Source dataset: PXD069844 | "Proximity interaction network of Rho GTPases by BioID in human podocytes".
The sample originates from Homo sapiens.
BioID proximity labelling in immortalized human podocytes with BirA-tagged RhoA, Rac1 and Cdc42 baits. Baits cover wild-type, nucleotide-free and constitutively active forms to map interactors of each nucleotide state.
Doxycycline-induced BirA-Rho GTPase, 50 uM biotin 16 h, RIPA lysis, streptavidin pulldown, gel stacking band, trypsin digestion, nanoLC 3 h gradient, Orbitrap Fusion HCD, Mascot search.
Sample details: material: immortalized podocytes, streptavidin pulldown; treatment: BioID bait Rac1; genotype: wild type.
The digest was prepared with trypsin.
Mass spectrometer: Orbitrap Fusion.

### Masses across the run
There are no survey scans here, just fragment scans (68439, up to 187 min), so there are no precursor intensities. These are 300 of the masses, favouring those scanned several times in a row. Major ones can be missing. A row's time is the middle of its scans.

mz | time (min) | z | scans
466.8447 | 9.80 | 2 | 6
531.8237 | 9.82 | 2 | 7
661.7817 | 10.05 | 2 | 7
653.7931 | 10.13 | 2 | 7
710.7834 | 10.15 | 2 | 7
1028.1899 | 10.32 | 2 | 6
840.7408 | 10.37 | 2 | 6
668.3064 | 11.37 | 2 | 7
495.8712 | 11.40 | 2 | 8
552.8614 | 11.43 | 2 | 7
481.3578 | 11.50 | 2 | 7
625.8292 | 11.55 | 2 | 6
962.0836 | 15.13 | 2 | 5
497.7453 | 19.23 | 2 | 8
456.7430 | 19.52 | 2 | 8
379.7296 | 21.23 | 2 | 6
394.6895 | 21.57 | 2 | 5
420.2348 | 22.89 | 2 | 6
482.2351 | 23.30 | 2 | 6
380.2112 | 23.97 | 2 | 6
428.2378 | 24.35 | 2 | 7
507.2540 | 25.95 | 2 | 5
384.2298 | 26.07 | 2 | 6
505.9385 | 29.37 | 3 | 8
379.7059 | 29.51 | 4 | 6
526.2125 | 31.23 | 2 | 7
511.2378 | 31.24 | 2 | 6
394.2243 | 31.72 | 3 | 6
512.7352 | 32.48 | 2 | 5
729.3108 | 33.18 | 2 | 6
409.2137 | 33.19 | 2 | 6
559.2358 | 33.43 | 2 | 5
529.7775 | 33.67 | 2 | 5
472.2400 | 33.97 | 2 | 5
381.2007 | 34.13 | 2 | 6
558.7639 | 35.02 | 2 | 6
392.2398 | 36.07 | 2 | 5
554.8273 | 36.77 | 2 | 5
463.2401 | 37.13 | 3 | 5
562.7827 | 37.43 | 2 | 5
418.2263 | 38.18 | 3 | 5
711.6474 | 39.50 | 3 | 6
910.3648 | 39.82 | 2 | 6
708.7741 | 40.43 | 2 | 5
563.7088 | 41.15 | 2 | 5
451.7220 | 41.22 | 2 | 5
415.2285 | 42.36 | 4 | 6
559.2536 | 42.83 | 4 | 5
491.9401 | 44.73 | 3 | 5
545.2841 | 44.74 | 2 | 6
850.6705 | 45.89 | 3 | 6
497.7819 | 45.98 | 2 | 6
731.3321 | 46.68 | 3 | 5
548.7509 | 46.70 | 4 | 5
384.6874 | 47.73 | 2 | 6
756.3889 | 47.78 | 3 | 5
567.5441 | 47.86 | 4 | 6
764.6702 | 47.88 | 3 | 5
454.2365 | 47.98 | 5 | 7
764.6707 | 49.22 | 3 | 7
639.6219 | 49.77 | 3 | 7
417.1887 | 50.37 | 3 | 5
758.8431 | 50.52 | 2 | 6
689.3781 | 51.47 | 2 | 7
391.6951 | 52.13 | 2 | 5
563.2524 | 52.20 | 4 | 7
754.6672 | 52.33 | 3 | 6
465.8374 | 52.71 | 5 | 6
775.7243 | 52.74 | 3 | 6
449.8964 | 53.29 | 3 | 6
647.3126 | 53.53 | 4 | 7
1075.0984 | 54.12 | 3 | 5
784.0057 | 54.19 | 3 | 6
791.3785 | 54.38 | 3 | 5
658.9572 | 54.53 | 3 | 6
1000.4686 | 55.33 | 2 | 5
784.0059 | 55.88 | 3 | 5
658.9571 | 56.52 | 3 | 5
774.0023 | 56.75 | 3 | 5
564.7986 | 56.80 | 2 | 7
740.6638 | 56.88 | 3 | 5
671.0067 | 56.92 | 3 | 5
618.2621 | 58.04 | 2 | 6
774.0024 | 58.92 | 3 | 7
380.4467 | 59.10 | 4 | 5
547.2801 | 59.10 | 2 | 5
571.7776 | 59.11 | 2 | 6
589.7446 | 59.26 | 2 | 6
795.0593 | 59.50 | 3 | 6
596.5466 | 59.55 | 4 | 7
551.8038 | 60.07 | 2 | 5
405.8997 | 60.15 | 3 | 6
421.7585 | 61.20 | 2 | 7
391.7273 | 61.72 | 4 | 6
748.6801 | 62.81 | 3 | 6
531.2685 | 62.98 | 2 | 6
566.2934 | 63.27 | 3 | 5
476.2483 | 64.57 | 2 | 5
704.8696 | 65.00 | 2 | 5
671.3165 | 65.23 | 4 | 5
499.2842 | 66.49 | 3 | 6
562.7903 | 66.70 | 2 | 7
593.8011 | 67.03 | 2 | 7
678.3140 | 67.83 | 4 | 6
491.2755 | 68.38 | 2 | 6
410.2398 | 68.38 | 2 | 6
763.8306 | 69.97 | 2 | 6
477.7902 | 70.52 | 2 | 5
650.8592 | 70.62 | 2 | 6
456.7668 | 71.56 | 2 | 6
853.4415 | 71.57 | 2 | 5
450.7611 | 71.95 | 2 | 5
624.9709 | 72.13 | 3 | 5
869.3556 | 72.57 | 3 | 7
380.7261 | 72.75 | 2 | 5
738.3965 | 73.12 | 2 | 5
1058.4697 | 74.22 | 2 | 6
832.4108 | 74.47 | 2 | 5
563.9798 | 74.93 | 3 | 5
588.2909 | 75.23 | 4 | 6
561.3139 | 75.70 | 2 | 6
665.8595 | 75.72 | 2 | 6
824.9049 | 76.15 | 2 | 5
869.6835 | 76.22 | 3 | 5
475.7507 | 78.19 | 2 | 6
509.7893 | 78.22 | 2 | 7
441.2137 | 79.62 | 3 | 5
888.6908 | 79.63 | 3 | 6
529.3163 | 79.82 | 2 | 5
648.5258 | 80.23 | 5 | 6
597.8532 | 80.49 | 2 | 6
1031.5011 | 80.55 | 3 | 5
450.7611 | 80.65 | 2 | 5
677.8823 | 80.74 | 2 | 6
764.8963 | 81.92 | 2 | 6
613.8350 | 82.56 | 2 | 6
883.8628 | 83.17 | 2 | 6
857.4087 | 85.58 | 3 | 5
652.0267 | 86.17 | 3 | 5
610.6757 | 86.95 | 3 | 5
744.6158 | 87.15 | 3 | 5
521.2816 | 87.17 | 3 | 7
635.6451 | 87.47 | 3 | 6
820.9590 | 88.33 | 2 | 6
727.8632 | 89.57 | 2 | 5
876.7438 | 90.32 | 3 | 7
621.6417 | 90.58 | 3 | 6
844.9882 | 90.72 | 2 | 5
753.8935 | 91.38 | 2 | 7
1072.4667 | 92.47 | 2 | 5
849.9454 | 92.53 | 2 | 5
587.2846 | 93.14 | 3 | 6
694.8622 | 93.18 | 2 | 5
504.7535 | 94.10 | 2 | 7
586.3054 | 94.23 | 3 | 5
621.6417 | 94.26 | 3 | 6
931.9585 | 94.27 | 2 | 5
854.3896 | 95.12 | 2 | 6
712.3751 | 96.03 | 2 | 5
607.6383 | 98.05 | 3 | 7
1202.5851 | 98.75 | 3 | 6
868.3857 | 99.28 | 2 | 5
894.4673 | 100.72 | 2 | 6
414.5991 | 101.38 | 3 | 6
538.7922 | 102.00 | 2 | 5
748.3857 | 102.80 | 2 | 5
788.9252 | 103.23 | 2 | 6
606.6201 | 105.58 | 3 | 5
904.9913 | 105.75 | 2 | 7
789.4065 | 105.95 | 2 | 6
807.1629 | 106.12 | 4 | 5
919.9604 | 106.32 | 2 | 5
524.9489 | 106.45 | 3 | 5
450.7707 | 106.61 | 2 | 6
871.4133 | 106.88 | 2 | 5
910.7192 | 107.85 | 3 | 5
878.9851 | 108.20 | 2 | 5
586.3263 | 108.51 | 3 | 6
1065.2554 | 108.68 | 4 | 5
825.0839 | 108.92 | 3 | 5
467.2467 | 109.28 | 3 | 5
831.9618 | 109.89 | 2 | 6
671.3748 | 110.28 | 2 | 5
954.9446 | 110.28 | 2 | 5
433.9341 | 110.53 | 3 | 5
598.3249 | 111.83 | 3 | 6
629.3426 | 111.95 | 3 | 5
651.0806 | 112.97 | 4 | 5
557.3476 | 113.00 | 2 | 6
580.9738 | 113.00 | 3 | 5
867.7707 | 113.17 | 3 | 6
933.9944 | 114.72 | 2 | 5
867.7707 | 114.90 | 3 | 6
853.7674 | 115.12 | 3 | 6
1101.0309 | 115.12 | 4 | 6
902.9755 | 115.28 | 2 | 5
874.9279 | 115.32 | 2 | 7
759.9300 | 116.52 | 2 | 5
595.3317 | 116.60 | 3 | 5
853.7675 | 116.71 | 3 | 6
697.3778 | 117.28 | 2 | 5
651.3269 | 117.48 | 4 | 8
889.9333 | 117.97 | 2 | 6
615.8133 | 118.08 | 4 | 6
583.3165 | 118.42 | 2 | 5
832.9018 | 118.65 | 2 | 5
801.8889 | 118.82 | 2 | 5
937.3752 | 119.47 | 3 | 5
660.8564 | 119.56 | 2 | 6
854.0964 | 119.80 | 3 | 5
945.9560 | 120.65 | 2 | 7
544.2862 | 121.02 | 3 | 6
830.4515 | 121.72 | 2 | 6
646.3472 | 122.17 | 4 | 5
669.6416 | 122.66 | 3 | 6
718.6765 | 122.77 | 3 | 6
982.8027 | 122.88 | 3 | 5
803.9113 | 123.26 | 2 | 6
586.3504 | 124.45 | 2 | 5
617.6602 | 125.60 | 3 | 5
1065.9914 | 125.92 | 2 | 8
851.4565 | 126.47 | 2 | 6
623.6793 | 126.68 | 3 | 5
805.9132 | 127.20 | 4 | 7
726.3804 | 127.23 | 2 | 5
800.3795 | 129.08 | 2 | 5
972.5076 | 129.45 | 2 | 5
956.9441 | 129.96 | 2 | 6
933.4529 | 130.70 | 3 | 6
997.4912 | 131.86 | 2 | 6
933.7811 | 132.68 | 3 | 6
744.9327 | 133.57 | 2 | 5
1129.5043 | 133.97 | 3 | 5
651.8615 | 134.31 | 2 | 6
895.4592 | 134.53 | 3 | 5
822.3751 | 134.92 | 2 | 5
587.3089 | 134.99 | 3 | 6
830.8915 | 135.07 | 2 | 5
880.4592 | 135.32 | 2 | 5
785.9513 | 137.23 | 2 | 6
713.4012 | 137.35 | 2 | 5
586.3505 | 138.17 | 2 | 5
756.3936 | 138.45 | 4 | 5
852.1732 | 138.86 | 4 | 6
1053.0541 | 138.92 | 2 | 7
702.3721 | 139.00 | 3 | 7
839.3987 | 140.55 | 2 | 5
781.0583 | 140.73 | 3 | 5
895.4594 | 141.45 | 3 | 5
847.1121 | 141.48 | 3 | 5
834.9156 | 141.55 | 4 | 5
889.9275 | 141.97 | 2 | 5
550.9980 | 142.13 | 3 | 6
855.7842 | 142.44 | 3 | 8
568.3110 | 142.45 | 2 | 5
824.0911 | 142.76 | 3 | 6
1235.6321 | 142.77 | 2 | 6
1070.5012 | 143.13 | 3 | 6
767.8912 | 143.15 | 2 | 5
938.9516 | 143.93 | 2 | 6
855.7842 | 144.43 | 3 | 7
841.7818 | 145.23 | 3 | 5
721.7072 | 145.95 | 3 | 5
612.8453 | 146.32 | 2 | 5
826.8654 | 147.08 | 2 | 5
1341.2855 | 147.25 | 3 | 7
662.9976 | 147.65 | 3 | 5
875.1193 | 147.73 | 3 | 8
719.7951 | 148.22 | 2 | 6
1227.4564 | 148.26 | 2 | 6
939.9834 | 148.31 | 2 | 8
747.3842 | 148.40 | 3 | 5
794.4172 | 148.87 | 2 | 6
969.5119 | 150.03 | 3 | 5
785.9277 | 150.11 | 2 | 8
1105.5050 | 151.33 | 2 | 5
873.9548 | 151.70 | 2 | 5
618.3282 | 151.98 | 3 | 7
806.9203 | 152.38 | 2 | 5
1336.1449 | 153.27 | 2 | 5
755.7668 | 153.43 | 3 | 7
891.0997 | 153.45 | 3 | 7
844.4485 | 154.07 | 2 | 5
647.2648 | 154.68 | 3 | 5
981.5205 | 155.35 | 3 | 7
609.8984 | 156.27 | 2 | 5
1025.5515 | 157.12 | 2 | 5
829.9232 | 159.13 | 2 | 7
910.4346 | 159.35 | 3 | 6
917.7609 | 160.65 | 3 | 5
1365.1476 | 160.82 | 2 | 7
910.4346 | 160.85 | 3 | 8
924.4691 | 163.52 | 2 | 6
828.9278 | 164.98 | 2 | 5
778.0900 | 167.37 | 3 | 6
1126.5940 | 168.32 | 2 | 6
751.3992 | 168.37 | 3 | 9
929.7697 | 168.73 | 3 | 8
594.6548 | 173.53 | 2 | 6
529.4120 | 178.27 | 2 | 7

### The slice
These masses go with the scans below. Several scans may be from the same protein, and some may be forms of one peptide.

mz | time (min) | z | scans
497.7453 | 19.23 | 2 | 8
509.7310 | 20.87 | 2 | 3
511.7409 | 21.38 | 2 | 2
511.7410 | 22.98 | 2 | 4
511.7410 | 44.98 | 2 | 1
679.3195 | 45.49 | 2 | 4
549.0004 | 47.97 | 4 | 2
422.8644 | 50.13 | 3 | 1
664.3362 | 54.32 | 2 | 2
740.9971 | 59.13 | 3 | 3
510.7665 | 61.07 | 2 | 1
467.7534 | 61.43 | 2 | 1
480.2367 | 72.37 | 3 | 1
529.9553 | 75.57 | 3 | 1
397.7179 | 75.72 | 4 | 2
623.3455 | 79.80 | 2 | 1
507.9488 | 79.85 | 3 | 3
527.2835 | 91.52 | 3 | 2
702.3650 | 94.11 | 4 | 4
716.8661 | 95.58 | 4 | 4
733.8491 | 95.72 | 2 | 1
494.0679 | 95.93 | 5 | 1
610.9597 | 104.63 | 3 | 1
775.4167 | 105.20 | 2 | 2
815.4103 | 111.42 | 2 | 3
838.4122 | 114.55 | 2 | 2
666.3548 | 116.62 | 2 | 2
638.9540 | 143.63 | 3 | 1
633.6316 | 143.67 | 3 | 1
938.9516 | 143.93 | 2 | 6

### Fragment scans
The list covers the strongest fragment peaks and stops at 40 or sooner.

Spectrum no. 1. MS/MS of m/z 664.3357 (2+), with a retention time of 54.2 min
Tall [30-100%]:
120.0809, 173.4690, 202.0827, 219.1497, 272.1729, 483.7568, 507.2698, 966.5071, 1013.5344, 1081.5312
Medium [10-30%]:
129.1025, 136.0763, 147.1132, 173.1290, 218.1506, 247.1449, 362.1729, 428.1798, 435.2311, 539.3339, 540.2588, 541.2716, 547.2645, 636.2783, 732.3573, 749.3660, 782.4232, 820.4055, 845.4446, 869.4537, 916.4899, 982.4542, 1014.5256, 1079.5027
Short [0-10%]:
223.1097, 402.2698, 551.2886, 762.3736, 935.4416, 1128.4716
Candidates, best first: {"FVDPSQDHALAK": 0.99}
Source protein: Afadin (AFDN, P55196)
Marked peaks:
120.0809: imm(F)
129.1025: y_1-18
147.1132: y_1
218.1506: y_2
219.1497: a_2
247.1449: b_2
362.1729: b_3
402.2698: y_4
428.1798: int(DPSQ)
435.2311: y_8^2
483.7568: y_9^2
539.3339: y_5
541.2716: y_10^2
636.2783: int(PSQDHA)
782.4232: y_7
869.4537: y_8
966.5071: y_9
1081.5312: y_10

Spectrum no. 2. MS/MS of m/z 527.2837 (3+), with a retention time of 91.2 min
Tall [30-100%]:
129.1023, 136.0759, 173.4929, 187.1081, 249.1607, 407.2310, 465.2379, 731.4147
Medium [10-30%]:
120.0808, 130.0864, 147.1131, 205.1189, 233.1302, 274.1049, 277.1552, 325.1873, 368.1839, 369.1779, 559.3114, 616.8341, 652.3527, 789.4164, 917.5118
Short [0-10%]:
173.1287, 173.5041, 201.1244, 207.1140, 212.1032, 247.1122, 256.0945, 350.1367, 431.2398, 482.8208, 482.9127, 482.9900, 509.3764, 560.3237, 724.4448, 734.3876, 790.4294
Candidates, best first: {"IYADSLK[+58.0055]PNIPYK": 0.70}
Source protein: Afadin (AFDN, P55196), if the peptide is right
Marked peaks:
129.1023: y_1-18
130.0864: y_1-17
136.0759: imm(Y)
147.1131: y_1
173.1287: int(SL-28)
201.1244: int(SL)
212.1032: int(PN)
249.1607: a_2
256.0945: int(ADS-18)
274.1049: int(ADS)
277.1552: b_2
325.1873: int(PNI)
350.1367: int(YAD)
407.2310: y_3
465.2379: b_8-17^2
559.3114: y_9^2
616.8341: y_10^2
652.3527: y_11^2
731.4147: y_6
790.4294: precursor^2
917.5118: y_7

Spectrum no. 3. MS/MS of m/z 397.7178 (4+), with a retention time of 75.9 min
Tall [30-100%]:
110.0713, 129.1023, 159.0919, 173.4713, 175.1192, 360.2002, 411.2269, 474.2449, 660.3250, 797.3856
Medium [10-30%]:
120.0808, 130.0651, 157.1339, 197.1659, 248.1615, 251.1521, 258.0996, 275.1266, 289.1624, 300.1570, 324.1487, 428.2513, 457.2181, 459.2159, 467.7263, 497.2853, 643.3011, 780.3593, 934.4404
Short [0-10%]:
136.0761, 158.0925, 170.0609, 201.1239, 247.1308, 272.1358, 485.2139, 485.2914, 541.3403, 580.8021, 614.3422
Candidates, best first: {"KLADIIHHWNANR": 0.99}
Source protein: Afadin (AFDN, P55196)
Marked peaks:
110.0713: imm(H)
158.0925: y_1-17
159.0919: imm(W)
175.1192: y_1
247.1308: int(HH-28)
251.1521: int(IH)
272.1358: y_2-17
275.1266: int(HH)
289.1624: y_2
300.1570: int(LAD)
324.1487: int(HW)
360.2002: y_3
411.2269: b_4-17
428.2513: b_4
457.2181: y_4-17
459.2159: y_7-17^2
467.7263: y_7^2
474.2449: y_4
541.3403: b_5
580.8021: y_9^2
643.3011: y_5-17
660.3250: y_5
780.3593: y_6-17
797.3856: y_6
934.4404: y_7

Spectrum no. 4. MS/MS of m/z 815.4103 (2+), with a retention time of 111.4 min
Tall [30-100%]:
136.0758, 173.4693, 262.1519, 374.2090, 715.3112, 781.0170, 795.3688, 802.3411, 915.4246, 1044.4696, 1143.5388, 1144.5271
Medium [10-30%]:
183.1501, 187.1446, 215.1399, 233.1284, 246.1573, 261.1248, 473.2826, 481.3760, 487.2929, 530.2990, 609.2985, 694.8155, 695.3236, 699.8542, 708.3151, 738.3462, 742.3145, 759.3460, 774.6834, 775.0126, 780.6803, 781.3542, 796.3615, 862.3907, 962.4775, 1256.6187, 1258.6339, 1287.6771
Candidates, best first: {"LPYLVELSPD[-18.0106]GSDSR": 0.35, "LPYLVELSPDGSD[-18.0106]SR": 0.35, "LPYLVELSPDGS[-18.0106]DSR": 0.20}
Too few site-determining ions to place the modification firmly.
Source protein: a variant or close relative of Afadin (AFDN, P55196)
Marked peaks for the first candidate:
136.0758: imm(Y)
183.1501: a_2
262.1519: y_2
374.2090: b_3
473.2826: int(PYLV)
487.2929: b_4
715.3112: y_7
802.3411: y_8
915.4246: y_9
1044.4696: y_10
1143.5388: y_11
1256.6187: y_12

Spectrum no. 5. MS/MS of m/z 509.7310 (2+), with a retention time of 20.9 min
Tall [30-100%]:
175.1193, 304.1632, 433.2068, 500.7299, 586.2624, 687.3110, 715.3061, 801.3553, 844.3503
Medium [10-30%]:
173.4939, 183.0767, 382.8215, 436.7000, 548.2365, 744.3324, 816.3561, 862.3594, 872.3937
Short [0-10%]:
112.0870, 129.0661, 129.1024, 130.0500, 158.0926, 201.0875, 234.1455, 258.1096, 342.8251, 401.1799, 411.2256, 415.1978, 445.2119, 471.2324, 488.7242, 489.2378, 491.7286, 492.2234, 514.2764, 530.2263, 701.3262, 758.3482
Candidates, best first: {"[+42.0106]-SAGGRDEER": 0.99}
Source protein: Afadin (AFDN, P55196)
Marked peaks:
112.0870: imm(R-17)
129.0661: int(AG)
130.0500: b_1
158.0926: y_1-17
175.1193: y_1
183.0767: b_2-18
201.0875: b_2
258.1096: b_3
304.1632: y_2
401.1799: y_7-17^2
415.1978: y_3-18
433.2068: y_3
436.7000: y_8-17^2
445.2119: y_8^2
471.2324: b_5
500.7299: precursor-18^2
530.2263: y_4-18
548.2365: y_4
586.2624: b_6
687.3110: y_5-17
715.3061: b_7
744.3324: y_6-17
801.3553: y_7-17
816.3561: a_8
844.3503: b_8
872.3937: y_8-17

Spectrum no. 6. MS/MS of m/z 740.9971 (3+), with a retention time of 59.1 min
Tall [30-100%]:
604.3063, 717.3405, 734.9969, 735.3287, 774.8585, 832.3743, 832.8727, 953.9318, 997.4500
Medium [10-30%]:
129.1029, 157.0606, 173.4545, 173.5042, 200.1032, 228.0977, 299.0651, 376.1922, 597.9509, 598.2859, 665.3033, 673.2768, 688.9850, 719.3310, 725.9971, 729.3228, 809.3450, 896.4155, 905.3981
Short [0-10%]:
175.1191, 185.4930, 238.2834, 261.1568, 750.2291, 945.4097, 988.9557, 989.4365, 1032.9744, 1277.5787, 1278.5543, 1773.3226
Candidates, best first: {"[+27.9949]-QASDKDDRPFQGEDVENSR": 0.90}
Source protein: Afadin (AFDN, P55196)
Marked peaks:
157.0606: b_1
175.1191: y_1
200.1032: a_2
228.0977: b_2
376.1922: y_3
604.3063: y_5
665.3033: y_17^3
673.2768: b_6
688.9850: y_18^3
717.3405: y_12^2
719.3310: y_6
734.9969: precursor-18^3
735.3287: precursor-17^3
774.8585: y_13^2
809.3450: b_14^2
832.3743: y_14^2
832.8727: y_14^2 13C
896.4155: y_15^2
905.3981: y_8
945.4097: y_16-17^2
953.9318: y_16^2
997.4500: y_17^2
1032.9744: y_18^2
1277.5787: y_11

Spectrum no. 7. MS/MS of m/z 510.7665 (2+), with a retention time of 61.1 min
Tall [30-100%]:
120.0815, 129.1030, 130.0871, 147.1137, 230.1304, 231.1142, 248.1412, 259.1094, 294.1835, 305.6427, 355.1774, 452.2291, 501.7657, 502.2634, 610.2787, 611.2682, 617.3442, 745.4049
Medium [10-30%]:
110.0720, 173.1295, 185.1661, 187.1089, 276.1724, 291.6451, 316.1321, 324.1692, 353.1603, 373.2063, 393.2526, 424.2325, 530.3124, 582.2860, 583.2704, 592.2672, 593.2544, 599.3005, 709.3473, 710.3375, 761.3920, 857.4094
Candidates, best first: {"QFGASHVFK": 0.99}
Source protein: Afadin (AFDN, P55196)
Marked peaks:
110.0720: imm(H)
120.0815: imm(F)
129.1030: y_1-18
130.0871: y_1-17
147.1137: y_1
248.1412: a_2
259.1094: b_2-17
276.1724: y_2-18
294.1835: y_2
305.6427: b_6-18^2
316.1321: b_3-17
324.1692: int(SHV)
353.1603: int(GASH)
355.1774: b_7-18^2
373.2063: y_7^2
393.2526: y_3
501.7657: precursor-18^2
502.2634: precursor-18^2 13C
530.3124: y_4
610.2787: b_6-18
617.3442: y_5
709.3473: b_7-18
710.3375: b_7-17
745.4049: y_7

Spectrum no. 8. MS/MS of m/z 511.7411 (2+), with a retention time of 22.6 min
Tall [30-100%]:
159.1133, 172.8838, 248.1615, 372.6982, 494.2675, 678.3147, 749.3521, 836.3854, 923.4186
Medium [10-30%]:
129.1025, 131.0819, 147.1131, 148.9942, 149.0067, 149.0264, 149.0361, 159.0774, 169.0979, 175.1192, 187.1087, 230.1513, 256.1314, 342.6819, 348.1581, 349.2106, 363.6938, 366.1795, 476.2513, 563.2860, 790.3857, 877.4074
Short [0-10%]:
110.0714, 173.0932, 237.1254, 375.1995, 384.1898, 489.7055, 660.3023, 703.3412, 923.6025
Candidates, best first: {"VSSAS[+27.9949]STAER": 0.90}
Source protein: Afadin (AFDN, P55196)
Marked peaks:
131.0819: int(SA-28)
159.0774: int(SA)
159.1133: a_2
169.0979: b_2-18
173.0932: int(TA)
175.1192: y_1
187.1087: b_2
256.1314: b_3-18
375.1995: y_3
476.2513: y_4
563.2860: y_5
660.3023: y_6-18
678.3147: y_6
749.3521: y_7
836.3854: y_8
923.4186: y_9

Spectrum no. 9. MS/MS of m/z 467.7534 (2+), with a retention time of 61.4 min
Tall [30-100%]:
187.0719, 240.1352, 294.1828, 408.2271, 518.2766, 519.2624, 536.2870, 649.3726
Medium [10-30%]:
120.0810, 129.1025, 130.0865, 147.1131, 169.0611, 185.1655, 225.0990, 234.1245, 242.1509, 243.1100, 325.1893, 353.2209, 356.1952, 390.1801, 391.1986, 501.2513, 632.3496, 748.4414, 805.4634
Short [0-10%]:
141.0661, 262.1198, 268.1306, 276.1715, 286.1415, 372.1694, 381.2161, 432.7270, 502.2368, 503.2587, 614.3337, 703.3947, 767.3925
Candidates, best first: {"EGVIQNFK": 0.99}
Source protein: Afadin (AFDN, P55196)
Marked peaks:
120.0810: imm(F)
129.1025: y_1-18
130.0865: y_1-17
147.1131: y_1
169.0611: b_2-18
187.0719: b_2
234.1245: int(NF-28)
242.1509: int(IQ)
243.1100: int(QN)
262.1198: int(NF)
268.1306: b_3-18
276.1715: y_2-18
286.1415: b_3
294.1828: y_2
325.1893: y_5^2
356.1952: int(IQN)
381.2161: b_4-18
390.1801: int(QNF)
391.1986: y_3-17
408.2271: y_3
518.2766: y_4-18
519.2624: y_4-17
536.2870: y_4
632.3496: y_5-17
649.3726: y_5
748.4414: y_6
805.4634: y_7

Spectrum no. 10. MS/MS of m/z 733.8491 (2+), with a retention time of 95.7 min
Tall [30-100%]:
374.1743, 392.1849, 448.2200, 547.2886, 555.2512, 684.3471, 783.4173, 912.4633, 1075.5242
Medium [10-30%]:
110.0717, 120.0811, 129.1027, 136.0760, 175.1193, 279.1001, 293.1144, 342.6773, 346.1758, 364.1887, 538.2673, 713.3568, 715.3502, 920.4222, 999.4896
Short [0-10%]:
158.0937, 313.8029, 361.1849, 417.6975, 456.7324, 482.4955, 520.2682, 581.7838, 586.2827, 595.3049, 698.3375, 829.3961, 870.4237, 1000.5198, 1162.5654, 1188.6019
Candidates, best first: {"[+27.9949]-YSLYEVHVSGER": 0.85}
Source protein: Afadin (AFDN, P55196)
Marked peaks:
110.0717: imm(H)
136.0760: imm(Y)
158.0937: y_1-17
175.1193: y_1
279.1001: b_2
293.1144: int(YE)
342.6773: y_6^2
361.1849: y_3
364.1887: a_3
374.1743: b_3-18
392.1849: b_3
448.2200: y_4
456.7324: y_8^2
538.2673: y_9^2
547.2886: y_5
555.2512: b_4
684.3471: y_6
783.4173: y_7
912.4633: y_8
920.4222: b_7
1075.5242: y_9
1188.6019: y_10

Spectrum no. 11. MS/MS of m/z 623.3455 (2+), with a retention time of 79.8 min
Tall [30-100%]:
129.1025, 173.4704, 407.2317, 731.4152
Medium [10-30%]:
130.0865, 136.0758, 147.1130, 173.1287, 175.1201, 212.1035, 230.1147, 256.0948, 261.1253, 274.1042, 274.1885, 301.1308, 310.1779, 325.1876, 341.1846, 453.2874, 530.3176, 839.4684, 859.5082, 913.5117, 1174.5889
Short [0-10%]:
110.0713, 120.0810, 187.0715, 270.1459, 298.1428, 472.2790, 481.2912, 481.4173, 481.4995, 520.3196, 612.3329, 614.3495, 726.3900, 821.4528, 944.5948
Candidates, best first: {"ADSLKPNIPYK": 0.99}
Source protein: Afadin (AFDN, P55196)
Marked peaks:
129.1025: y_1-18
130.0865: y_1-17
136.0758: imm(Y)
147.1130: y_1
187.0715: b_2
212.1035: int(PN)
256.0948: b_3-18
261.1253: int(PY)
274.1042: b_3
310.1779: y_2
325.1876: int(PNI)
407.2317: y_3
453.2874: int(LKPN)
520.3196: y_4
530.3176: y_9^2
612.3329: b_6
614.3495: precursor-18^2
726.3900: b_7
731.4152: y_6
821.4528: b_8-18
839.4684: b_8
859.5082: y_7

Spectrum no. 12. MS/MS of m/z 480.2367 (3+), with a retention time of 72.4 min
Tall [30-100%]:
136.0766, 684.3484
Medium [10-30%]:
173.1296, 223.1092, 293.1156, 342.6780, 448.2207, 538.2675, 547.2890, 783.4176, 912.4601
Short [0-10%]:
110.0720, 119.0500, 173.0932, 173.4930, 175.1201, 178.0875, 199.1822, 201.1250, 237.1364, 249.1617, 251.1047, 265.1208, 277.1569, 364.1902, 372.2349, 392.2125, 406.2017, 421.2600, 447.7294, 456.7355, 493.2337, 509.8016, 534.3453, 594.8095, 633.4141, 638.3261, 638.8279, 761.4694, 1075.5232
Compared with scan 10, this peptide measures about 28.00 Da lighter. Shared peaks include scan 10's y_5, y_6, y_6^2, y_7, y_8, y_8^2, y_9 and y_9^2. Shifted by that mass: scan 10's b_2 to 251.1047, b_3 to 364.1902.
Candidates, best first: {"YSLYEVHVSGER": 0.99}
Source protein: Afadin (AFDN, P55196)
Marked peaks:
110.0720: imm(H)
136.0766: imm(Y)
173.1296: int(SL-28)
175.1201: y_1
201.1250: int(SL)
223.1092: a_2
237.1364: int(VH)
249.1617: int(LY-28)
251.1047: b_2
265.1208: int(YE-28)
277.1569: int(LY)
293.1156: int(YE)
342.6780: y_6^2
364.1902: b_3
392.2125: y_7^2
406.2017: int(LYE)
447.7294: y_8-18^2
448.2207: y_4
456.7355: y_8^2
493.2337: int(SLYE)
538.2675: y_9^2
547.2890: y_5
594.8095: y_10^2
638.3261: y_11^2
638.8279: y_11^2 13C
684.3484: y_6
783.4176: y_7
912.4601: y_8
1075.5232: y_9

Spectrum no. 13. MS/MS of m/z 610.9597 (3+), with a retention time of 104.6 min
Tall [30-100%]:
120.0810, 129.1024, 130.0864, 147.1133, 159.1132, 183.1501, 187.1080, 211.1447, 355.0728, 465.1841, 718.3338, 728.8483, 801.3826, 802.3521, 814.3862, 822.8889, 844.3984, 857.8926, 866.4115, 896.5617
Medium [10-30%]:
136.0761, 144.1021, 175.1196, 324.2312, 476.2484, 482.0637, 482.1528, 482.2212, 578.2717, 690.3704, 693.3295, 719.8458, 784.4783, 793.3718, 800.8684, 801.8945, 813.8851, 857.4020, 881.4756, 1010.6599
Candidates, best first: {"VSSTATTQDVIETLAEK and a calcium ion in place of two protons (+37.947 Da), position not fixed by the fragments": 0.40}
Source protein: Afadin (AFDN, P55196), if the peptide is right
Marked peaks:
129.1024: y_1-18
130.0864: y_1-17
147.1133: y_1
159.1132: a_2
187.1080: b_2
690.3704: y_6
693.3295: y_12^2
719.8458: y_13-18^2
728.8483: y_13^2
813.8851: y_15-18^2
814.3862: y_15-18^2 13C
822.8889: y_15^2
857.4020: y_16-18^2
857.8926: y_16-17^2
866.4115: y_16^2

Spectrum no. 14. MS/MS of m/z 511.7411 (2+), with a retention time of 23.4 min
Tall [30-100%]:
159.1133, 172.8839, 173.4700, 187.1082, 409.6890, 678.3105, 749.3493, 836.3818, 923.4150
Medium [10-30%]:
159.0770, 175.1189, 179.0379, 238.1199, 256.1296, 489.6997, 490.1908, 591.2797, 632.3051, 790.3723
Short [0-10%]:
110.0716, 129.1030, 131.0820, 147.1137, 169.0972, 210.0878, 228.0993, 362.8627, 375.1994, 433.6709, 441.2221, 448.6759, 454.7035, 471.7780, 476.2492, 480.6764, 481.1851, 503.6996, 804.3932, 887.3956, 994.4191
Same precursor as scan 8. A modification may sit on another residue here, which would move the fragments between the two sites. Recurring here: scan 8's b_2, y_1, y_3, y_4, y_6, y_7, y_8 and y_9.
Candidates, best first: {"VSSASS[+27.9949]TAER": 0.85}
Source protein: Afadin (AFDN, P55196)
Marked peaks:
131.0820: int(SA-28)
159.0770: int(SA)
159.1133: a_2
169.0972: b_2-18
175.1189: y_1
187.1082: b_2
256.1296: b_3-18
375.1994: y_3
409.6890: y_8-18^2
476.2492: y_4
591.2797: y_5
678.3105: y_6
749.3493: y_7
836.3818: y_8
923.4150: y_9

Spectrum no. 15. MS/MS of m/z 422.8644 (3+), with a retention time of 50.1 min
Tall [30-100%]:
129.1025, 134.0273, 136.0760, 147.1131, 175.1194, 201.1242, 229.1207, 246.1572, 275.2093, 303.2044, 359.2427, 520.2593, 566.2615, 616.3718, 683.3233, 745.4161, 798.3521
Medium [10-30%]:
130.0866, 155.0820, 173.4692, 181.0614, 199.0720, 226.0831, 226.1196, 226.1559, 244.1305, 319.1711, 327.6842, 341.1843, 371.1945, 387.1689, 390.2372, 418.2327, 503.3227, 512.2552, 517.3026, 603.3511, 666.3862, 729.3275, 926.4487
Candidates, best first: {"ENPKDYC[+58.0055]IAR": 0.99}
Source protein: Afadin (AFDN, P55196)
Marked peaks:
136.0760: imm(Y)
175.1194: y_1
226.0831: b_2-18
226.1196: b_4-18^2
226.1559: int(PK)
244.1305: int(KD)
246.1572: y_2
341.1843: int(PKD)
359.2427: y_3
512.2552: y_8^2
520.2593: y_4
566.2615: b_5-18
683.3233: y_5
729.3275: b_6-18
798.3521: y_6
926.4487: y_7

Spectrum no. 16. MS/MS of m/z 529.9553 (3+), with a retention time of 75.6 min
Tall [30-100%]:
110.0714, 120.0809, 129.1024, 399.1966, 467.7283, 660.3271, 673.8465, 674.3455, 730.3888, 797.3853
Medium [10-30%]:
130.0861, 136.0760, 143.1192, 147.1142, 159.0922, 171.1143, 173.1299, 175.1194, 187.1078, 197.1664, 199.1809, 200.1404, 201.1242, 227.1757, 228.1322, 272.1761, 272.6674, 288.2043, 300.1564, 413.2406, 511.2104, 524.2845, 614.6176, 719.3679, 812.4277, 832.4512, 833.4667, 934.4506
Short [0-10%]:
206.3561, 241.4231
The same neutral mass as scan 3, at another charge and at about the same time. Shared peaks include that scan's y_1, y_5, y_6, y_7 and y_7^2.
Candidates, best first: {"KLADIIHHWNANR": 0.99}
Source protein: Afadin (AFDN, P55196)
Marked peaks:
110.0714: imm(H)
159.0922: imm(W)
175.1194: y_1
199.1809: int(II-28)
227.1757: int(II)
300.1564: int(LAD)
399.1966: y_6^2
413.2406: int(LADI)
467.7283: y_7^2
524.2845: precursor-17^3
660.3271: y_5
673.8465: y_11^2
674.3455: y_11^2 13C
730.3888: y_12^2
797.3853: y_6
934.4506: y_7

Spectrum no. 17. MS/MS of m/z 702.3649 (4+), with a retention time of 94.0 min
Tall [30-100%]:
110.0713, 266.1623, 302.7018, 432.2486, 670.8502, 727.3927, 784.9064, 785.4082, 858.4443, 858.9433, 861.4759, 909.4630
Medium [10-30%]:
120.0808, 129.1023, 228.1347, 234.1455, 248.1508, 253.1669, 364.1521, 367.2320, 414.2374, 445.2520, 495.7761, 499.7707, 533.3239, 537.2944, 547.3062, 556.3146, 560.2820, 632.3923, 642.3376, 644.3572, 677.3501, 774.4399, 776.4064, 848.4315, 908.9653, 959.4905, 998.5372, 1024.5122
Candidates, best first: {"HKPGIVQETTFDLGGDIHSGTALPTSK": 0.99}
Source protein: Afadin (AFDN, P55196)
Marked peaks:
110.0713: imm(H)
120.0808: imm(F)
129.1023: y_1-18
228.1347: int(VQ)
234.1455: y_2
248.1508: b_2-18
266.1623: b_2
364.1521: int(TFD)
414.2374: y_4-18
432.2486: y_4
445.2520: b_8^2
495.7761: b_9^2
499.7707: y_10^2
533.3239: b_5
537.2944: b_10-18^2
547.3062: y_11-18^2
556.3146: y_11^2
632.3923: b_6
642.3376: y_13^2
670.8502: y_14^2
677.3501: b_12^2
727.3927: y_15^2
774.4399: y_8
784.9064: y_16^2
785.4082: y_16^2 13C
848.4315: b_16^2
858.4443: y_17^2
858.9433: y_17^2 13C
861.4759: y_9
908.9653: y_18^2
909.4630: y_18^2 13C
959.4905: y_19^2
998.5372: y_10

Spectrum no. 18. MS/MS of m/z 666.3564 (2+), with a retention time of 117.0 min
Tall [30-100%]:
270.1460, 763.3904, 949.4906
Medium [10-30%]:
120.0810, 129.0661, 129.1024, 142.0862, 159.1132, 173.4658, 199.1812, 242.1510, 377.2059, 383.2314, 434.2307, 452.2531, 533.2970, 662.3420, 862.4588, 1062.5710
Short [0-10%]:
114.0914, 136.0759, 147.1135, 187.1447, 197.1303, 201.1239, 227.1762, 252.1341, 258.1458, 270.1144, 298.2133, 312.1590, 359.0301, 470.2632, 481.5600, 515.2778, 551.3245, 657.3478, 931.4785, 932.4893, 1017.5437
Candidates, best first: {"[+27.9949]-LQLSVTEVGTEK": 0.90}
Source protein: Afadin (AFDN, P55196)
Marked peaks:
114.0914: a_1
129.1024: y_1-18
142.0862: b_1
147.1135: y_1
201.1239: int(LS)
242.1510: a_2
252.1341: b_2-18
258.1458: y_2-18
270.1460: b_2
377.2059: y_3
383.2314: b_3
434.2307: y_4
452.2531: b_4-18
470.2632: b_4
515.2778: y_5-18
533.2970: y_5
551.3245: b_5-18
657.3478: precursor-18^2
662.3420: y_6
763.3904: y_7
862.4588: y_8
931.4785: y_9-18
932.4893: y_9-18 13C
949.4906: y_9
1062.5710: y_10

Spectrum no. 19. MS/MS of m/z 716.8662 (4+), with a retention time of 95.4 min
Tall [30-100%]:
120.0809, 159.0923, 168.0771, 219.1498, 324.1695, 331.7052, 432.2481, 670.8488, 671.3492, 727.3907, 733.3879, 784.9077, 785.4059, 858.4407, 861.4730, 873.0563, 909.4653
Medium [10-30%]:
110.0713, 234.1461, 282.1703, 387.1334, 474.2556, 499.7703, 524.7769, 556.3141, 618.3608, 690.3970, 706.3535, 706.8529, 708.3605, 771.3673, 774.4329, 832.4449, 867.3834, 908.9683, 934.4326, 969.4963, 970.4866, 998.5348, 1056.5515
Relative to scan 17, this peptide measures about 58.01 Da heavier. Recurring here: that scan's y_10, y_10^2, y_11^2, y_14^2, y_15^2, y_16^2, y_17^2 and y_18^2. Shifted by that mass, divided by the ion's charge: scan 17's b_2 to 324.1695, b_6 to 690.3970, b_8^2 to 474.2556, b_9^2 to 524.7769, b_12^2 to 706.3535.
Candidates, best first: {"HK[+58.0055]PGIVQETTFDLGGDIHSGTALPTSK": 0.75}
Source protein: Afadin (AFDN, P55196), if the peptide is right
Marked peaks:
110.0713: imm(H)
120.0809: imm(F)
234.1461: y_2
324.1695: b_2
432.2481: y_4
474.2556: b_8^2
499.7703: y_10^2
524.7769: b_9^2
556.3141: y_11^2
670.8488: y_14^2
671.3492: y_14^2 13C
690.3970: b_6
706.3535: b_12^2
706.8529: b_12^2 13C
727.3907: y_15^2
774.4329: y_8
784.9077: y_16^2
785.4059: y_16^2 13C
858.4407: y_17^2
861.4730: y_9
908.9683: y_18^2
909.4653: y_18^2 13C
998.5348: y_10

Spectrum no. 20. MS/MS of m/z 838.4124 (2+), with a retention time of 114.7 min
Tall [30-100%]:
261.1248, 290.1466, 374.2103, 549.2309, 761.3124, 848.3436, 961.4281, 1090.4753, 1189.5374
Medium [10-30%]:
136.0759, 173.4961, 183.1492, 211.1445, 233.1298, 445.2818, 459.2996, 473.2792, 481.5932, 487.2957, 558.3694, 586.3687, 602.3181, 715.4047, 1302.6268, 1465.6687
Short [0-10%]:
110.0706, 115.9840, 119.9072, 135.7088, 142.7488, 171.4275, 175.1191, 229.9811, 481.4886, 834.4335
Candidates, best first: {"LPYLVELSPDGSDS[+27.9949]R": 0.85}
Source protein: a variant or close relative of Afadin (AFDN, P55196)
Marked peaks:
136.0759: imm(Y)
175.1191: y_1
183.1492: a_2
211.1445: b_2
233.1298: int(PY-28)
261.1248: int(PY)
290.1466: y_2
374.2103: b_3
459.2996: a_4
473.2792: int(PYLV)
487.2957: b_4
549.2309: y_5
558.3694: a_5
586.3687: b_5
602.3181: int(PYLVE)
715.4047: b_6
761.3124: y_7
848.3436: y_8
961.4281: y_9
1090.4753: y_10
1189.5374: y_11
1302.6268: y_12
1465.6687: y_13

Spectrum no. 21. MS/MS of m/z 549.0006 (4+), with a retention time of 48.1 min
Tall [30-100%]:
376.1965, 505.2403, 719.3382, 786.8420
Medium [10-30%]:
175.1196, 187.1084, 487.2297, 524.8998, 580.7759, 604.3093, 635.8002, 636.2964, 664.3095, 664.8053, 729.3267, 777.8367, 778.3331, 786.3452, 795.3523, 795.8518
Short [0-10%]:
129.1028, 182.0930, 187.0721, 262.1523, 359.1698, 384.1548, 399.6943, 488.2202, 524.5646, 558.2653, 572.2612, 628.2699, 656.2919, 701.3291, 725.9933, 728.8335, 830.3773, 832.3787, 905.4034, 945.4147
Relative to scan 6, this peptide measures about 28.00 Da lighter. Shared peaks include that scan's y_1, y_3, y_5, y_6, y_8 and y_14^2. Shifted by that mass, divided by the ion's charge: that scan's b_14^2 to 795.3523.
Candidates, best first: {"QASDKDDRPFQGEDVENSR": 0.99}
Source protein: Afadin (AFDN, P55196)
Marked peaks:
175.1196: y_1
182.0930: b_2-18
187.0721: int(GE)
262.1523: y_2
359.1698: y_3-17
376.1965: y_3
384.1548: b_4-18
487.2297: y_4-18
505.2403: y_4
572.2612: b_10-17^2
580.7759: b_10^2
604.3093: y_5
635.8002: b_11-18^2
636.2964: y_16^3
664.3095: b_12-18^2
664.8053: b_12-17^2
701.3291: y_6-18
719.3382: y_6
728.8335: b_13-18^2
729.3267: b_13-17^2
786.3452: b_14-18^2
786.8420: b_14-17^2
795.3523: b_14^2
795.8518: b_14^2 13C
830.3773: y_7-18
832.3787: y_14^2
905.4034: y_8

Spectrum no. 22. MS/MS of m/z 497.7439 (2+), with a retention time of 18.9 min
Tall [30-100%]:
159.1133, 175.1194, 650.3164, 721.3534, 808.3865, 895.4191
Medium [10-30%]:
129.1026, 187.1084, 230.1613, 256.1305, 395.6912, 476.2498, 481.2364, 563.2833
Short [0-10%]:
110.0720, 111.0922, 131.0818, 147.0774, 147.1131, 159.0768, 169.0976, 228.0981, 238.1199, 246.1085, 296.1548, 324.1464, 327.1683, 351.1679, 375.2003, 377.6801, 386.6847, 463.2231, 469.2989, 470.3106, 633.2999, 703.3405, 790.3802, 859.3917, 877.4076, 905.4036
Compared with scan 8, this peptide measures about 27.99 Da lighter. The peaks in common include that scan's b_2, y_1, y_3, y_4 and y_5. Shifted by that mass: that scan's y_6 to 650.3164, y_7 to 721.3534, y_8 to 808.3865, y_9 to 895.4191.
Candidates, best first: {"VSSASSTAER": 0.99}
Source protein: Afadin (AFDN, P55196)
Marked peaks:
131.0818: int(SA-28)
159.0768: int(SA)
159.1133: a_2
169.0976: b_2-18
175.1194: y_1
187.1084: b_2
228.0981: int(SSA-18)
246.1085: int(SSA)
256.1305: b_3-18
327.1683: b_4-18
375.2003: y_3
395.6912: y_8-18^2
476.2498: y_4
563.2833: y_5
650.3164: y_6
703.3405: y_7-18
721.3534: y_7
790.3802: y_8-18
808.3865: y_8
877.4076: y_9-18
895.4191: y_9

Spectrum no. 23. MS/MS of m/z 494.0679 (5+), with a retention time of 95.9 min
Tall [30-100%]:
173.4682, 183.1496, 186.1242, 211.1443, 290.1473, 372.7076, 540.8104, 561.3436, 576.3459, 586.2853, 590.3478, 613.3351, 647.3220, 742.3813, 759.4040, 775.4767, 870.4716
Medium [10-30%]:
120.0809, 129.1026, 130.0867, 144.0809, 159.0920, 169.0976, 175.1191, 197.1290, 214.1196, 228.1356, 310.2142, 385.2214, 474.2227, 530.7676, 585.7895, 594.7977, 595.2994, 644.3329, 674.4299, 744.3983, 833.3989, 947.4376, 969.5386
Candidates, best first: {"RLDIDEKPLVVQLNWNKDDR": 0.99}
Source protein: Afadin (AFDN, P55196)
Marked peaks:
159.0920: imm(W)
175.1191: y_1
183.1496: int(PL-28)
211.1443: int(PL)
228.1356: int(VQ)
290.1473: y_2
310.2142: int(PLV)
385.2214: b_3
474.2227: y_7^2
530.7676: y_8^2
540.8104: b_9^2
585.7895: y_9-18^2
586.2853: y_9-17^2
590.3478: b_10^2
594.7977: y_9^2
595.2994: y_9^2 13C
613.3351: b_5
644.3329: y_10^2
647.3220: y_5
742.3813: b_6
833.3989: y_6
870.4716: b_7
947.4376: y_7

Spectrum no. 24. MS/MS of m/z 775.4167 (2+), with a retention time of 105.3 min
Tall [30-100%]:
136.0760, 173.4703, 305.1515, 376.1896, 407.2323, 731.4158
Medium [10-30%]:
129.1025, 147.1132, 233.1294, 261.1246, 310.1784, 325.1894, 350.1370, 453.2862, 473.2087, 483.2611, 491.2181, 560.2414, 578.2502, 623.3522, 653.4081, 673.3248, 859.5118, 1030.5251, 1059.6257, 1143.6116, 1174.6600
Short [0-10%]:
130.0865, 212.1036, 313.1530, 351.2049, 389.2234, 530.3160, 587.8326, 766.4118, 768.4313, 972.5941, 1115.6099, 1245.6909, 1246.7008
Relative to scan 11, the neutral mass is about 304.14 Da heavier. Shared peaks include that scan's y_1, y_2, y_3, y_6, y_7 and y_9^2. Moved by the same mass: that scan's b_2 to 491.2181 (b_4 here), b_3 to 578.2502 (b_5 here), b_7 to 1030.5251 (b_9 here), b_8 to 1143.6116 (b_10 here).
Candidates, best first: {"[+27.9949]-IYADSLKPNIPYK": 0.90}
Source protein: Afadin (AFDN, P55196)
Marked peaks:
129.1025: y_1-18
130.0865: y_1-17
136.0760: imm(Y)
147.1132: y_1
212.1036: int(PN)
233.1294: int(PY-28)
261.1246: int(PY)
305.1515: b_2
310.1784: y_2
325.1894: int(PNI)
350.1370: int(YAD)
376.1896: b_3
389.2234: y_3-18
407.2323: y_3
453.2862: int(LKPN)
473.2087: b_4-18
491.2181: b_4
530.3160: y_9^2
560.2414: b_5-18
578.2502: b_5
587.8326: y_10^2
623.3522: y_11^2
673.3248: b_6-18
731.4158: y_6
766.4118: precursor-18^2
859.5118: y_7
972.5941: y_8
1030.5251: b_9
1059.6257: y_9
1143.6116: b_10
1174.6600: y_10
1245.6909: y_11
1246.7008: y_11 13C

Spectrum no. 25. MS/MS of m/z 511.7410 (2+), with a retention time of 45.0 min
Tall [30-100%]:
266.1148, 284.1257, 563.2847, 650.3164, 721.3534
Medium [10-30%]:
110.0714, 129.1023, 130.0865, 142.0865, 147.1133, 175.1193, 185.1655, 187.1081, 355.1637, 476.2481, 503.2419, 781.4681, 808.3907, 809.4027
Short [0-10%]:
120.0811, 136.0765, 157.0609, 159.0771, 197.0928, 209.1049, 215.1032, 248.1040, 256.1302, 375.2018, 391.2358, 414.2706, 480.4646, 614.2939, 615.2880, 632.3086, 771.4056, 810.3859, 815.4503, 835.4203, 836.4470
The same precursor as scan 8, but 22 min later. A modification may sit on another residue here, which would move the fragments between the two sites. The peaks in common include that scan's y_1, y_3, y_4 and y_5.
Candidates, best first: {"[+27.9949]-VSSASSTAER": 0.85}
Source protein: Afadin (AFDN, P55196)
Marked peaks:
159.0771: int(SA)
175.1193: y_1
187.1081: a_2
197.0928: b_2-18
215.1032: b_2
284.1257: b_3-18
355.1637: b_4-18
375.2018: y_3
476.2481: y_4
503.2419: precursor-17^2
563.2847: y_5
632.3086: y_6-18
650.3164: y_6
721.3534: y_7
808.3907: y_8

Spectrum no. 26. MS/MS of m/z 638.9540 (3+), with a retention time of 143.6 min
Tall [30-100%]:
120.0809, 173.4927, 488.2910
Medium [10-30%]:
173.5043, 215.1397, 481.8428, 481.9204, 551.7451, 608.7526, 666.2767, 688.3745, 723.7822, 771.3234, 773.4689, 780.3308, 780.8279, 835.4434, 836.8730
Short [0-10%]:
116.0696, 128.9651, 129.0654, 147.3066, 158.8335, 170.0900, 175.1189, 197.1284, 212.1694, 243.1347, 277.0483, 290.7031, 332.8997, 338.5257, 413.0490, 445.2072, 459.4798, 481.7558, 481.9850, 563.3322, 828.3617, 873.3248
Candidates, best first: {"EIILDDDEC[+58.0055]PLQIFR and a calcium ion in place of two protons (+37.947 Da), position not fixed by the fragments": 0.90}
Source protein: Afadin (AFDN, P55196)
Marked peaks:
120.0809: imm(F)
175.1189: y_1
215.1397: a_2
243.1347: b_2
563.3322: y_4
608.7526: y_9^2
666.2767: y_10^2
723.7822: y_11^2
771.3234: y_12-18^2
773.4689: y_6
780.3308: y_12^2
780.8279: y_12^2 13C
828.3617: y_13-17^2
836.8730: y_13^2

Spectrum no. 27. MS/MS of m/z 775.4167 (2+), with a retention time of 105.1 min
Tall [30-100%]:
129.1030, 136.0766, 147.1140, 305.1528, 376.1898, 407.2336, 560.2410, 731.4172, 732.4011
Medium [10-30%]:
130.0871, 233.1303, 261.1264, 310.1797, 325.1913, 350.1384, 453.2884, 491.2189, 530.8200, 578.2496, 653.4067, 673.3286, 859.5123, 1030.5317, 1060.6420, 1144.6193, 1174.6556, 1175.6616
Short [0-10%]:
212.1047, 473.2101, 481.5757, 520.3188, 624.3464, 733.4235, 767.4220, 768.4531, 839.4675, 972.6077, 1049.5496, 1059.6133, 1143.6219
The same precursor as scan 24 and at about the same time. Recurring here: that scan's b_9, b_10, y_1, y_2, y_3, y_6, y_7 and y_10.
Candidates, best first: {"[+27.9949]-IYADSLKPNIPYK": 0.90}
Source protein: Afadin (AFDN, P55196)
Marked peaks:
129.1030: y_1-18
130.0871: y_1-17
136.0766: imm(Y)
147.1140: y_1
212.1047: int(PN)
233.1303: int(PY-28)
261.1264: int(PY)
305.1528: b_2
310.1797: y_2
325.1913: int(PNI)
350.1384: int(YAD)
376.1898: b_3
407.2336: y_3
453.2884: int(LKPN)
473.2101: b_4-18
491.2189: b_4
520.3188: y_4
560.2410: b_5-18
578.2496: b_5
673.3286: b_6-18
731.4172: y_6
859.5123: y_7
1030.5317: b_9
1143.6219: b_10
1144.6193: b_10 13C
1174.6556: y_10
1175.6616: y_10 13C

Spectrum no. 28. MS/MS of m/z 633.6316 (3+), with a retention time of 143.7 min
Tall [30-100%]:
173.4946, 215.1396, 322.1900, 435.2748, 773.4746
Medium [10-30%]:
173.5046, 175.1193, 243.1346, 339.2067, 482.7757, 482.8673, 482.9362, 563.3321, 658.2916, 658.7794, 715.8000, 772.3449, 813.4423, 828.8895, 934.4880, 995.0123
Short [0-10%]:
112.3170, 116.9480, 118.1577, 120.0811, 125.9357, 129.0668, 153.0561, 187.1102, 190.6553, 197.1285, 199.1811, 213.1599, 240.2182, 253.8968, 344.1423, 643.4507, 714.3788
Compared with scan 26, the neutral mass is about 15.97 Da lighter. Recurring here: that scan's b_2, y_1, y_4 and y_6. Shifted by that mass, divided by the ion's charge: that scan's y_10^2 to 658.2916, y_11^2 to 715.8000, y_12^2 to 772.3449, y_13^2 to 828.8895.
Candidates, best first: {"EIILDDDEC[+58.0055]PLQIFR + a sodium ion in place of a proton (+21.982 Da) (site open)": 0.90}
Source protein: Afadin (AFDN, P55196)
Marked peaks:
120.0811: imm(F)
175.1193: y_1
215.1396: a_2
243.1346: b_2
322.1900: y_2
339.2067: int(PLQ)
435.2748: y_3
563.3321: y_4
658.2916: y_10^2
715.8000: y_11^2
772.3449: y_12^2
773.4746: y_6
828.8895: y_13^2
934.4880: y_7

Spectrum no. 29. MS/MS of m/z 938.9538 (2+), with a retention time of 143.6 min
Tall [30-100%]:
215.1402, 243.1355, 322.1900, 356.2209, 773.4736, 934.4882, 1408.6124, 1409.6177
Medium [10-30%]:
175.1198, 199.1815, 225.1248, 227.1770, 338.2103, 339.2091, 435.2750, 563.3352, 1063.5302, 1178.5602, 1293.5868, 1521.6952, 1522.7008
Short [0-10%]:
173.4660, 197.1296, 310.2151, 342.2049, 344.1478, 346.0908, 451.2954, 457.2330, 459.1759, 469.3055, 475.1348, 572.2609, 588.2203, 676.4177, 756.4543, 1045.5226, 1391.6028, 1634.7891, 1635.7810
Compared with scan 28, the neutral mass is about 21.98 Da lighter. The peaks in common include scan 28's b_2, y_1, y_2, y_3, y_4, y_6 and y_7.
Candidates, best first: {"EIILDDDEC[+58.0055]PLQIFR": 0.99}
Source protein: Afadin (AFDN, P55196)
Marked peaks:
175.1198: y_1
199.1815: int(II-28)
215.1402: a_2
225.1248: b_2-18
227.1770: int(II)
243.1355: b_2
322.1900: y_2
338.2103: b_3-18
342.2049: int(ILD)
344.1478: int(LDD)
346.0908: int(DDD)
356.2209: b_3
435.2750: y_3
451.2954: b_4-18
457.2330: int(ILDD)
459.1759: int(LDDD)
469.3055: b_4
475.1348: int(DDDE)
563.3352: y_4
676.4177: y_5
773.4736: y_6
934.4882: y_7
1045.5226: y_8-18
1063.5302: y_8
1178.5602: y_9
1293.5868: y_10
1408.6124: y_11
1409.6177: y_11 13C
1521.6952: y_12
1522.7008: y_12 13C
1634.7891: y_13
1635.7810: y_13 13C

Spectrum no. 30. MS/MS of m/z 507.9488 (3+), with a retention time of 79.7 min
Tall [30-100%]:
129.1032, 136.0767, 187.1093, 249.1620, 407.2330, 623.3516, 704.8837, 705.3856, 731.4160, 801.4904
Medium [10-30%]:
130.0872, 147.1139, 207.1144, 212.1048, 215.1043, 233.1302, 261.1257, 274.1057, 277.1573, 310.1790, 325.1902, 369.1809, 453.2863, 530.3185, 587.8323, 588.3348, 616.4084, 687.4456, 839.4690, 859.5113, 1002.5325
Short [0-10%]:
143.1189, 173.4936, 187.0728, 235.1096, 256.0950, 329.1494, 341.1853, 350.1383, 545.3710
Relative to scan 24, the neutral mass is about 27.99 Da lighter. Shared peaks include that scan's y_1, y_2, y_3, y_6, y_7, y_9^2, y_10^2 and y_11^2. Shifted by that mass: that scan's b_2 to 277.1573, b_9 to 1002.5325.
Candidates, best first: {"IYADSLKPNIPYK": 0.99}
Source protein: Afadin (AFDN, P55196)
Marked peaks:
129.1032: y_1-18
130.0872: y_1-17
136.0767: imm(Y)
147.1139: y_1
187.0728: int(AD)
207.1144: int(YA-28)
212.1048: int(PN)
233.1302: int(PY-28)
235.1096: int(YA)
249.1620: a_2
256.0950: int(ADS-18)
261.1257: int(PY)
274.1057: int(ADS)
277.1573: b_2
310.1790: y_2
325.1902: int(PNI)
350.1383: int(YAD)
407.2330: y_3
453.2863: int(LKPN)
530.3185: y_9^2
587.8323: y_10^2
588.3348: y_10^2 13C
623.3516: y_11^2
704.8837: y_12^2
705.3856: y_12^2 13C
731.4160: y_6
859.5113: y_7
1002.5325: b_9

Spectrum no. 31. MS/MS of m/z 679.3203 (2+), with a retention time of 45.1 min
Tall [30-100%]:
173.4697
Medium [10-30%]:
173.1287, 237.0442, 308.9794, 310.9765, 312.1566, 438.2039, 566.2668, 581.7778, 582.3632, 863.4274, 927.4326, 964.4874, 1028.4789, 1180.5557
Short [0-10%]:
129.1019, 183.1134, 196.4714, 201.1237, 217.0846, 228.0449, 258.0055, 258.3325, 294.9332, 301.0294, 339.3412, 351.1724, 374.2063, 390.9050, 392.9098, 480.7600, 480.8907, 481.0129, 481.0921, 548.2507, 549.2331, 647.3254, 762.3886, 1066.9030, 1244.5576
Candidates, best first: {"ISETTM[+15.9949]LQSGM[+15.9949]K": 0.99}
Source protein: Afadin (AFDN, P55196)
Marked peaks:
129.1019: y_1-18
173.1287: a_2
183.1134: b_2-18
201.1237: b_2
312.1566: b_3-18
351.1724: y_3
374.2063: y_4-64
438.2039: y_4
548.2507: y_5-18
549.2331: y_5-17
566.2668: y_5
647.3254: precursor-64^2
762.3886: y_7-64
927.4326: y_8
964.4874: y_9-64
1028.4789: y_9
1180.5557: y_11-64
1244.5576: y_11

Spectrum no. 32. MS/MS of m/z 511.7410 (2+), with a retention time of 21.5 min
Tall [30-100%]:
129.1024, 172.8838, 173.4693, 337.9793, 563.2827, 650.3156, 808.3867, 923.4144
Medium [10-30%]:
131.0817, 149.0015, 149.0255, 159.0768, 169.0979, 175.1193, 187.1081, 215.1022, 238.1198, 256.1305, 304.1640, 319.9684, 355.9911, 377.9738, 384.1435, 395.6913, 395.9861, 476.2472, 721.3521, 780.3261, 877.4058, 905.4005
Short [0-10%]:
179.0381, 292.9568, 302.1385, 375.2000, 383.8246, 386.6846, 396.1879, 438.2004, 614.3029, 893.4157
Same precursor as scan 25, but 24 min earlier. A modification may sit on another residue here, which would move the fragments between the two sites. Shared peaks include that scan's b_2, y_1, y_3, y_4, y_5, y_6, y_7 and y_8.
Candidates, best first: {"VS[+27.9949]SASSTAER": 0.75, "[+27.9949]-VSSASSTAER": 0.10}
Too few site-determining ions to place the modification firmly.
Source protein: Afadin (AFDN, P55196)
Marked peaks for the first candidate:
131.0817: int(SA-28)
159.0768: int(SA)
175.1193: y_1
187.1081: a_2
215.1022: b_2
302.1385: b_3
304.1640: y_2
375.2000: y_3
395.6913: y_8-18^2
396.1879: y_8-17^2
476.2472: y_4
563.2827: y_5
650.3156: y_6
721.3521: y_7
808.3867: y_8
905.4005: y_9-18
923.4144: y_9

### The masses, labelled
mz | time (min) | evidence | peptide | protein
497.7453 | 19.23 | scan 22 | VSSASSTAER | AFDN
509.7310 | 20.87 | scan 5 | [+42.0106]-SAGGRDEER | AFDN
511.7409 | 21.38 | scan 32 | VS[+27.9949]SASSTAER (site uncertain) | AFDN
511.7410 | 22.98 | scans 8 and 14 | VSSAS[+27.9949]STAER | AFDN
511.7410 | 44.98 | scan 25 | [+27.9949]-VSSASSTAER | AFDN
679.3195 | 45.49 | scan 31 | ISETTM[+15.9949]LQSGM[+15.9949]K | AFDN
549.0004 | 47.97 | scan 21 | QASDKDDRPFQGEDVENSR | AFDN
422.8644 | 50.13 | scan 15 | ENPKDYC[+58.0055]IAR | AFDN
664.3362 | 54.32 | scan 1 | FVDPSQDHALAK | AFDN
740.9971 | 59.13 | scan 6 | [+27.9949]-QASDKDDRPFQGEDVENSR | AFDN
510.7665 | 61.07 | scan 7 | QFGASHVFK | AFDN
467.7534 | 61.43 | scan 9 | EGVIQNFK | AFDN
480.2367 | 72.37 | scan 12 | YSLYEVHVSGER | AFDN
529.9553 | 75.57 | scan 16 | KLADIIHHWNANR | AFDN
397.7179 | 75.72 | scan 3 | KLADIIHHWNANR | AFDN
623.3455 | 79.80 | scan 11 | ADSLKPNIPYK | AFDN
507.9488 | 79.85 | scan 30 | IYADSLKPNIPYK | AFDN
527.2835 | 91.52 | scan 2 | IYADSLK[+58.0055]PNIPYK (uncertain) | AFDN, if the peptide is right
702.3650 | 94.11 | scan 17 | HKPGIVQETTFDLGGDIHSGTALPTSK | AFDN
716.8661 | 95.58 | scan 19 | HK[+58.0055]PGIVQETTFDLGGDIHSGTALPTSK (uncertain) | AFDN, if the peptide is right
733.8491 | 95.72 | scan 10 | [+27.9949]-YSLYEVHVSGER | AFDN
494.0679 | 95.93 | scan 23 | RLDIDEKPLVVQLNWNKDDR | AFDN
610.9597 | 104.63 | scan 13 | VSSTATTQDVIETLAEK with a calcium ion in place of two protons (+37.947 Da); the site is not settled (only a guess) | AFDN, if the peptide is right
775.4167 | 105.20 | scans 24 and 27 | [+27.9949]-IYADSLKPNIPYK | AFDN
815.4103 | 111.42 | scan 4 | LPYLVELSPD[-18.0106]GSDSR (site uncertain) | a variant or close relative of AFDN
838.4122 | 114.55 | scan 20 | LPYLVELSPDGSDS[+27.9949]R | a variant or close relative of AFDN
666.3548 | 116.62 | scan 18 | [+27.9949]-LQLSVTEVGTEK | AFDN
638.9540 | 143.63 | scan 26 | EIILDDDEC[+58.0055]PLQIFR and a calcium ion in place of two protons (+37.947 Da), position not fixed by the fragments | AFDN
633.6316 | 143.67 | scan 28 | EIILDDDEC[+58.0055]PLQIFR and a sodium ion in place of a proton (+21.982 Da), position not fixed by the fragments | AFDN
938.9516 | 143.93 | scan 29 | EIILDDDEC[+58.0055]PLQIFR | AFDN

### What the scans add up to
- Scans 1, 3, 4, 5, 6, 7, 8, 9, 10, 11, 12, 14, 15, 16, 17, 18, 20, 21, 22, 23, 24, 25, 26, 27, 28, 29, 30, 31 and 32: 17 peptides of Afadin (AFDN, P55196) or of its close relatives. Scans 2, 13 and 19 may belong here too.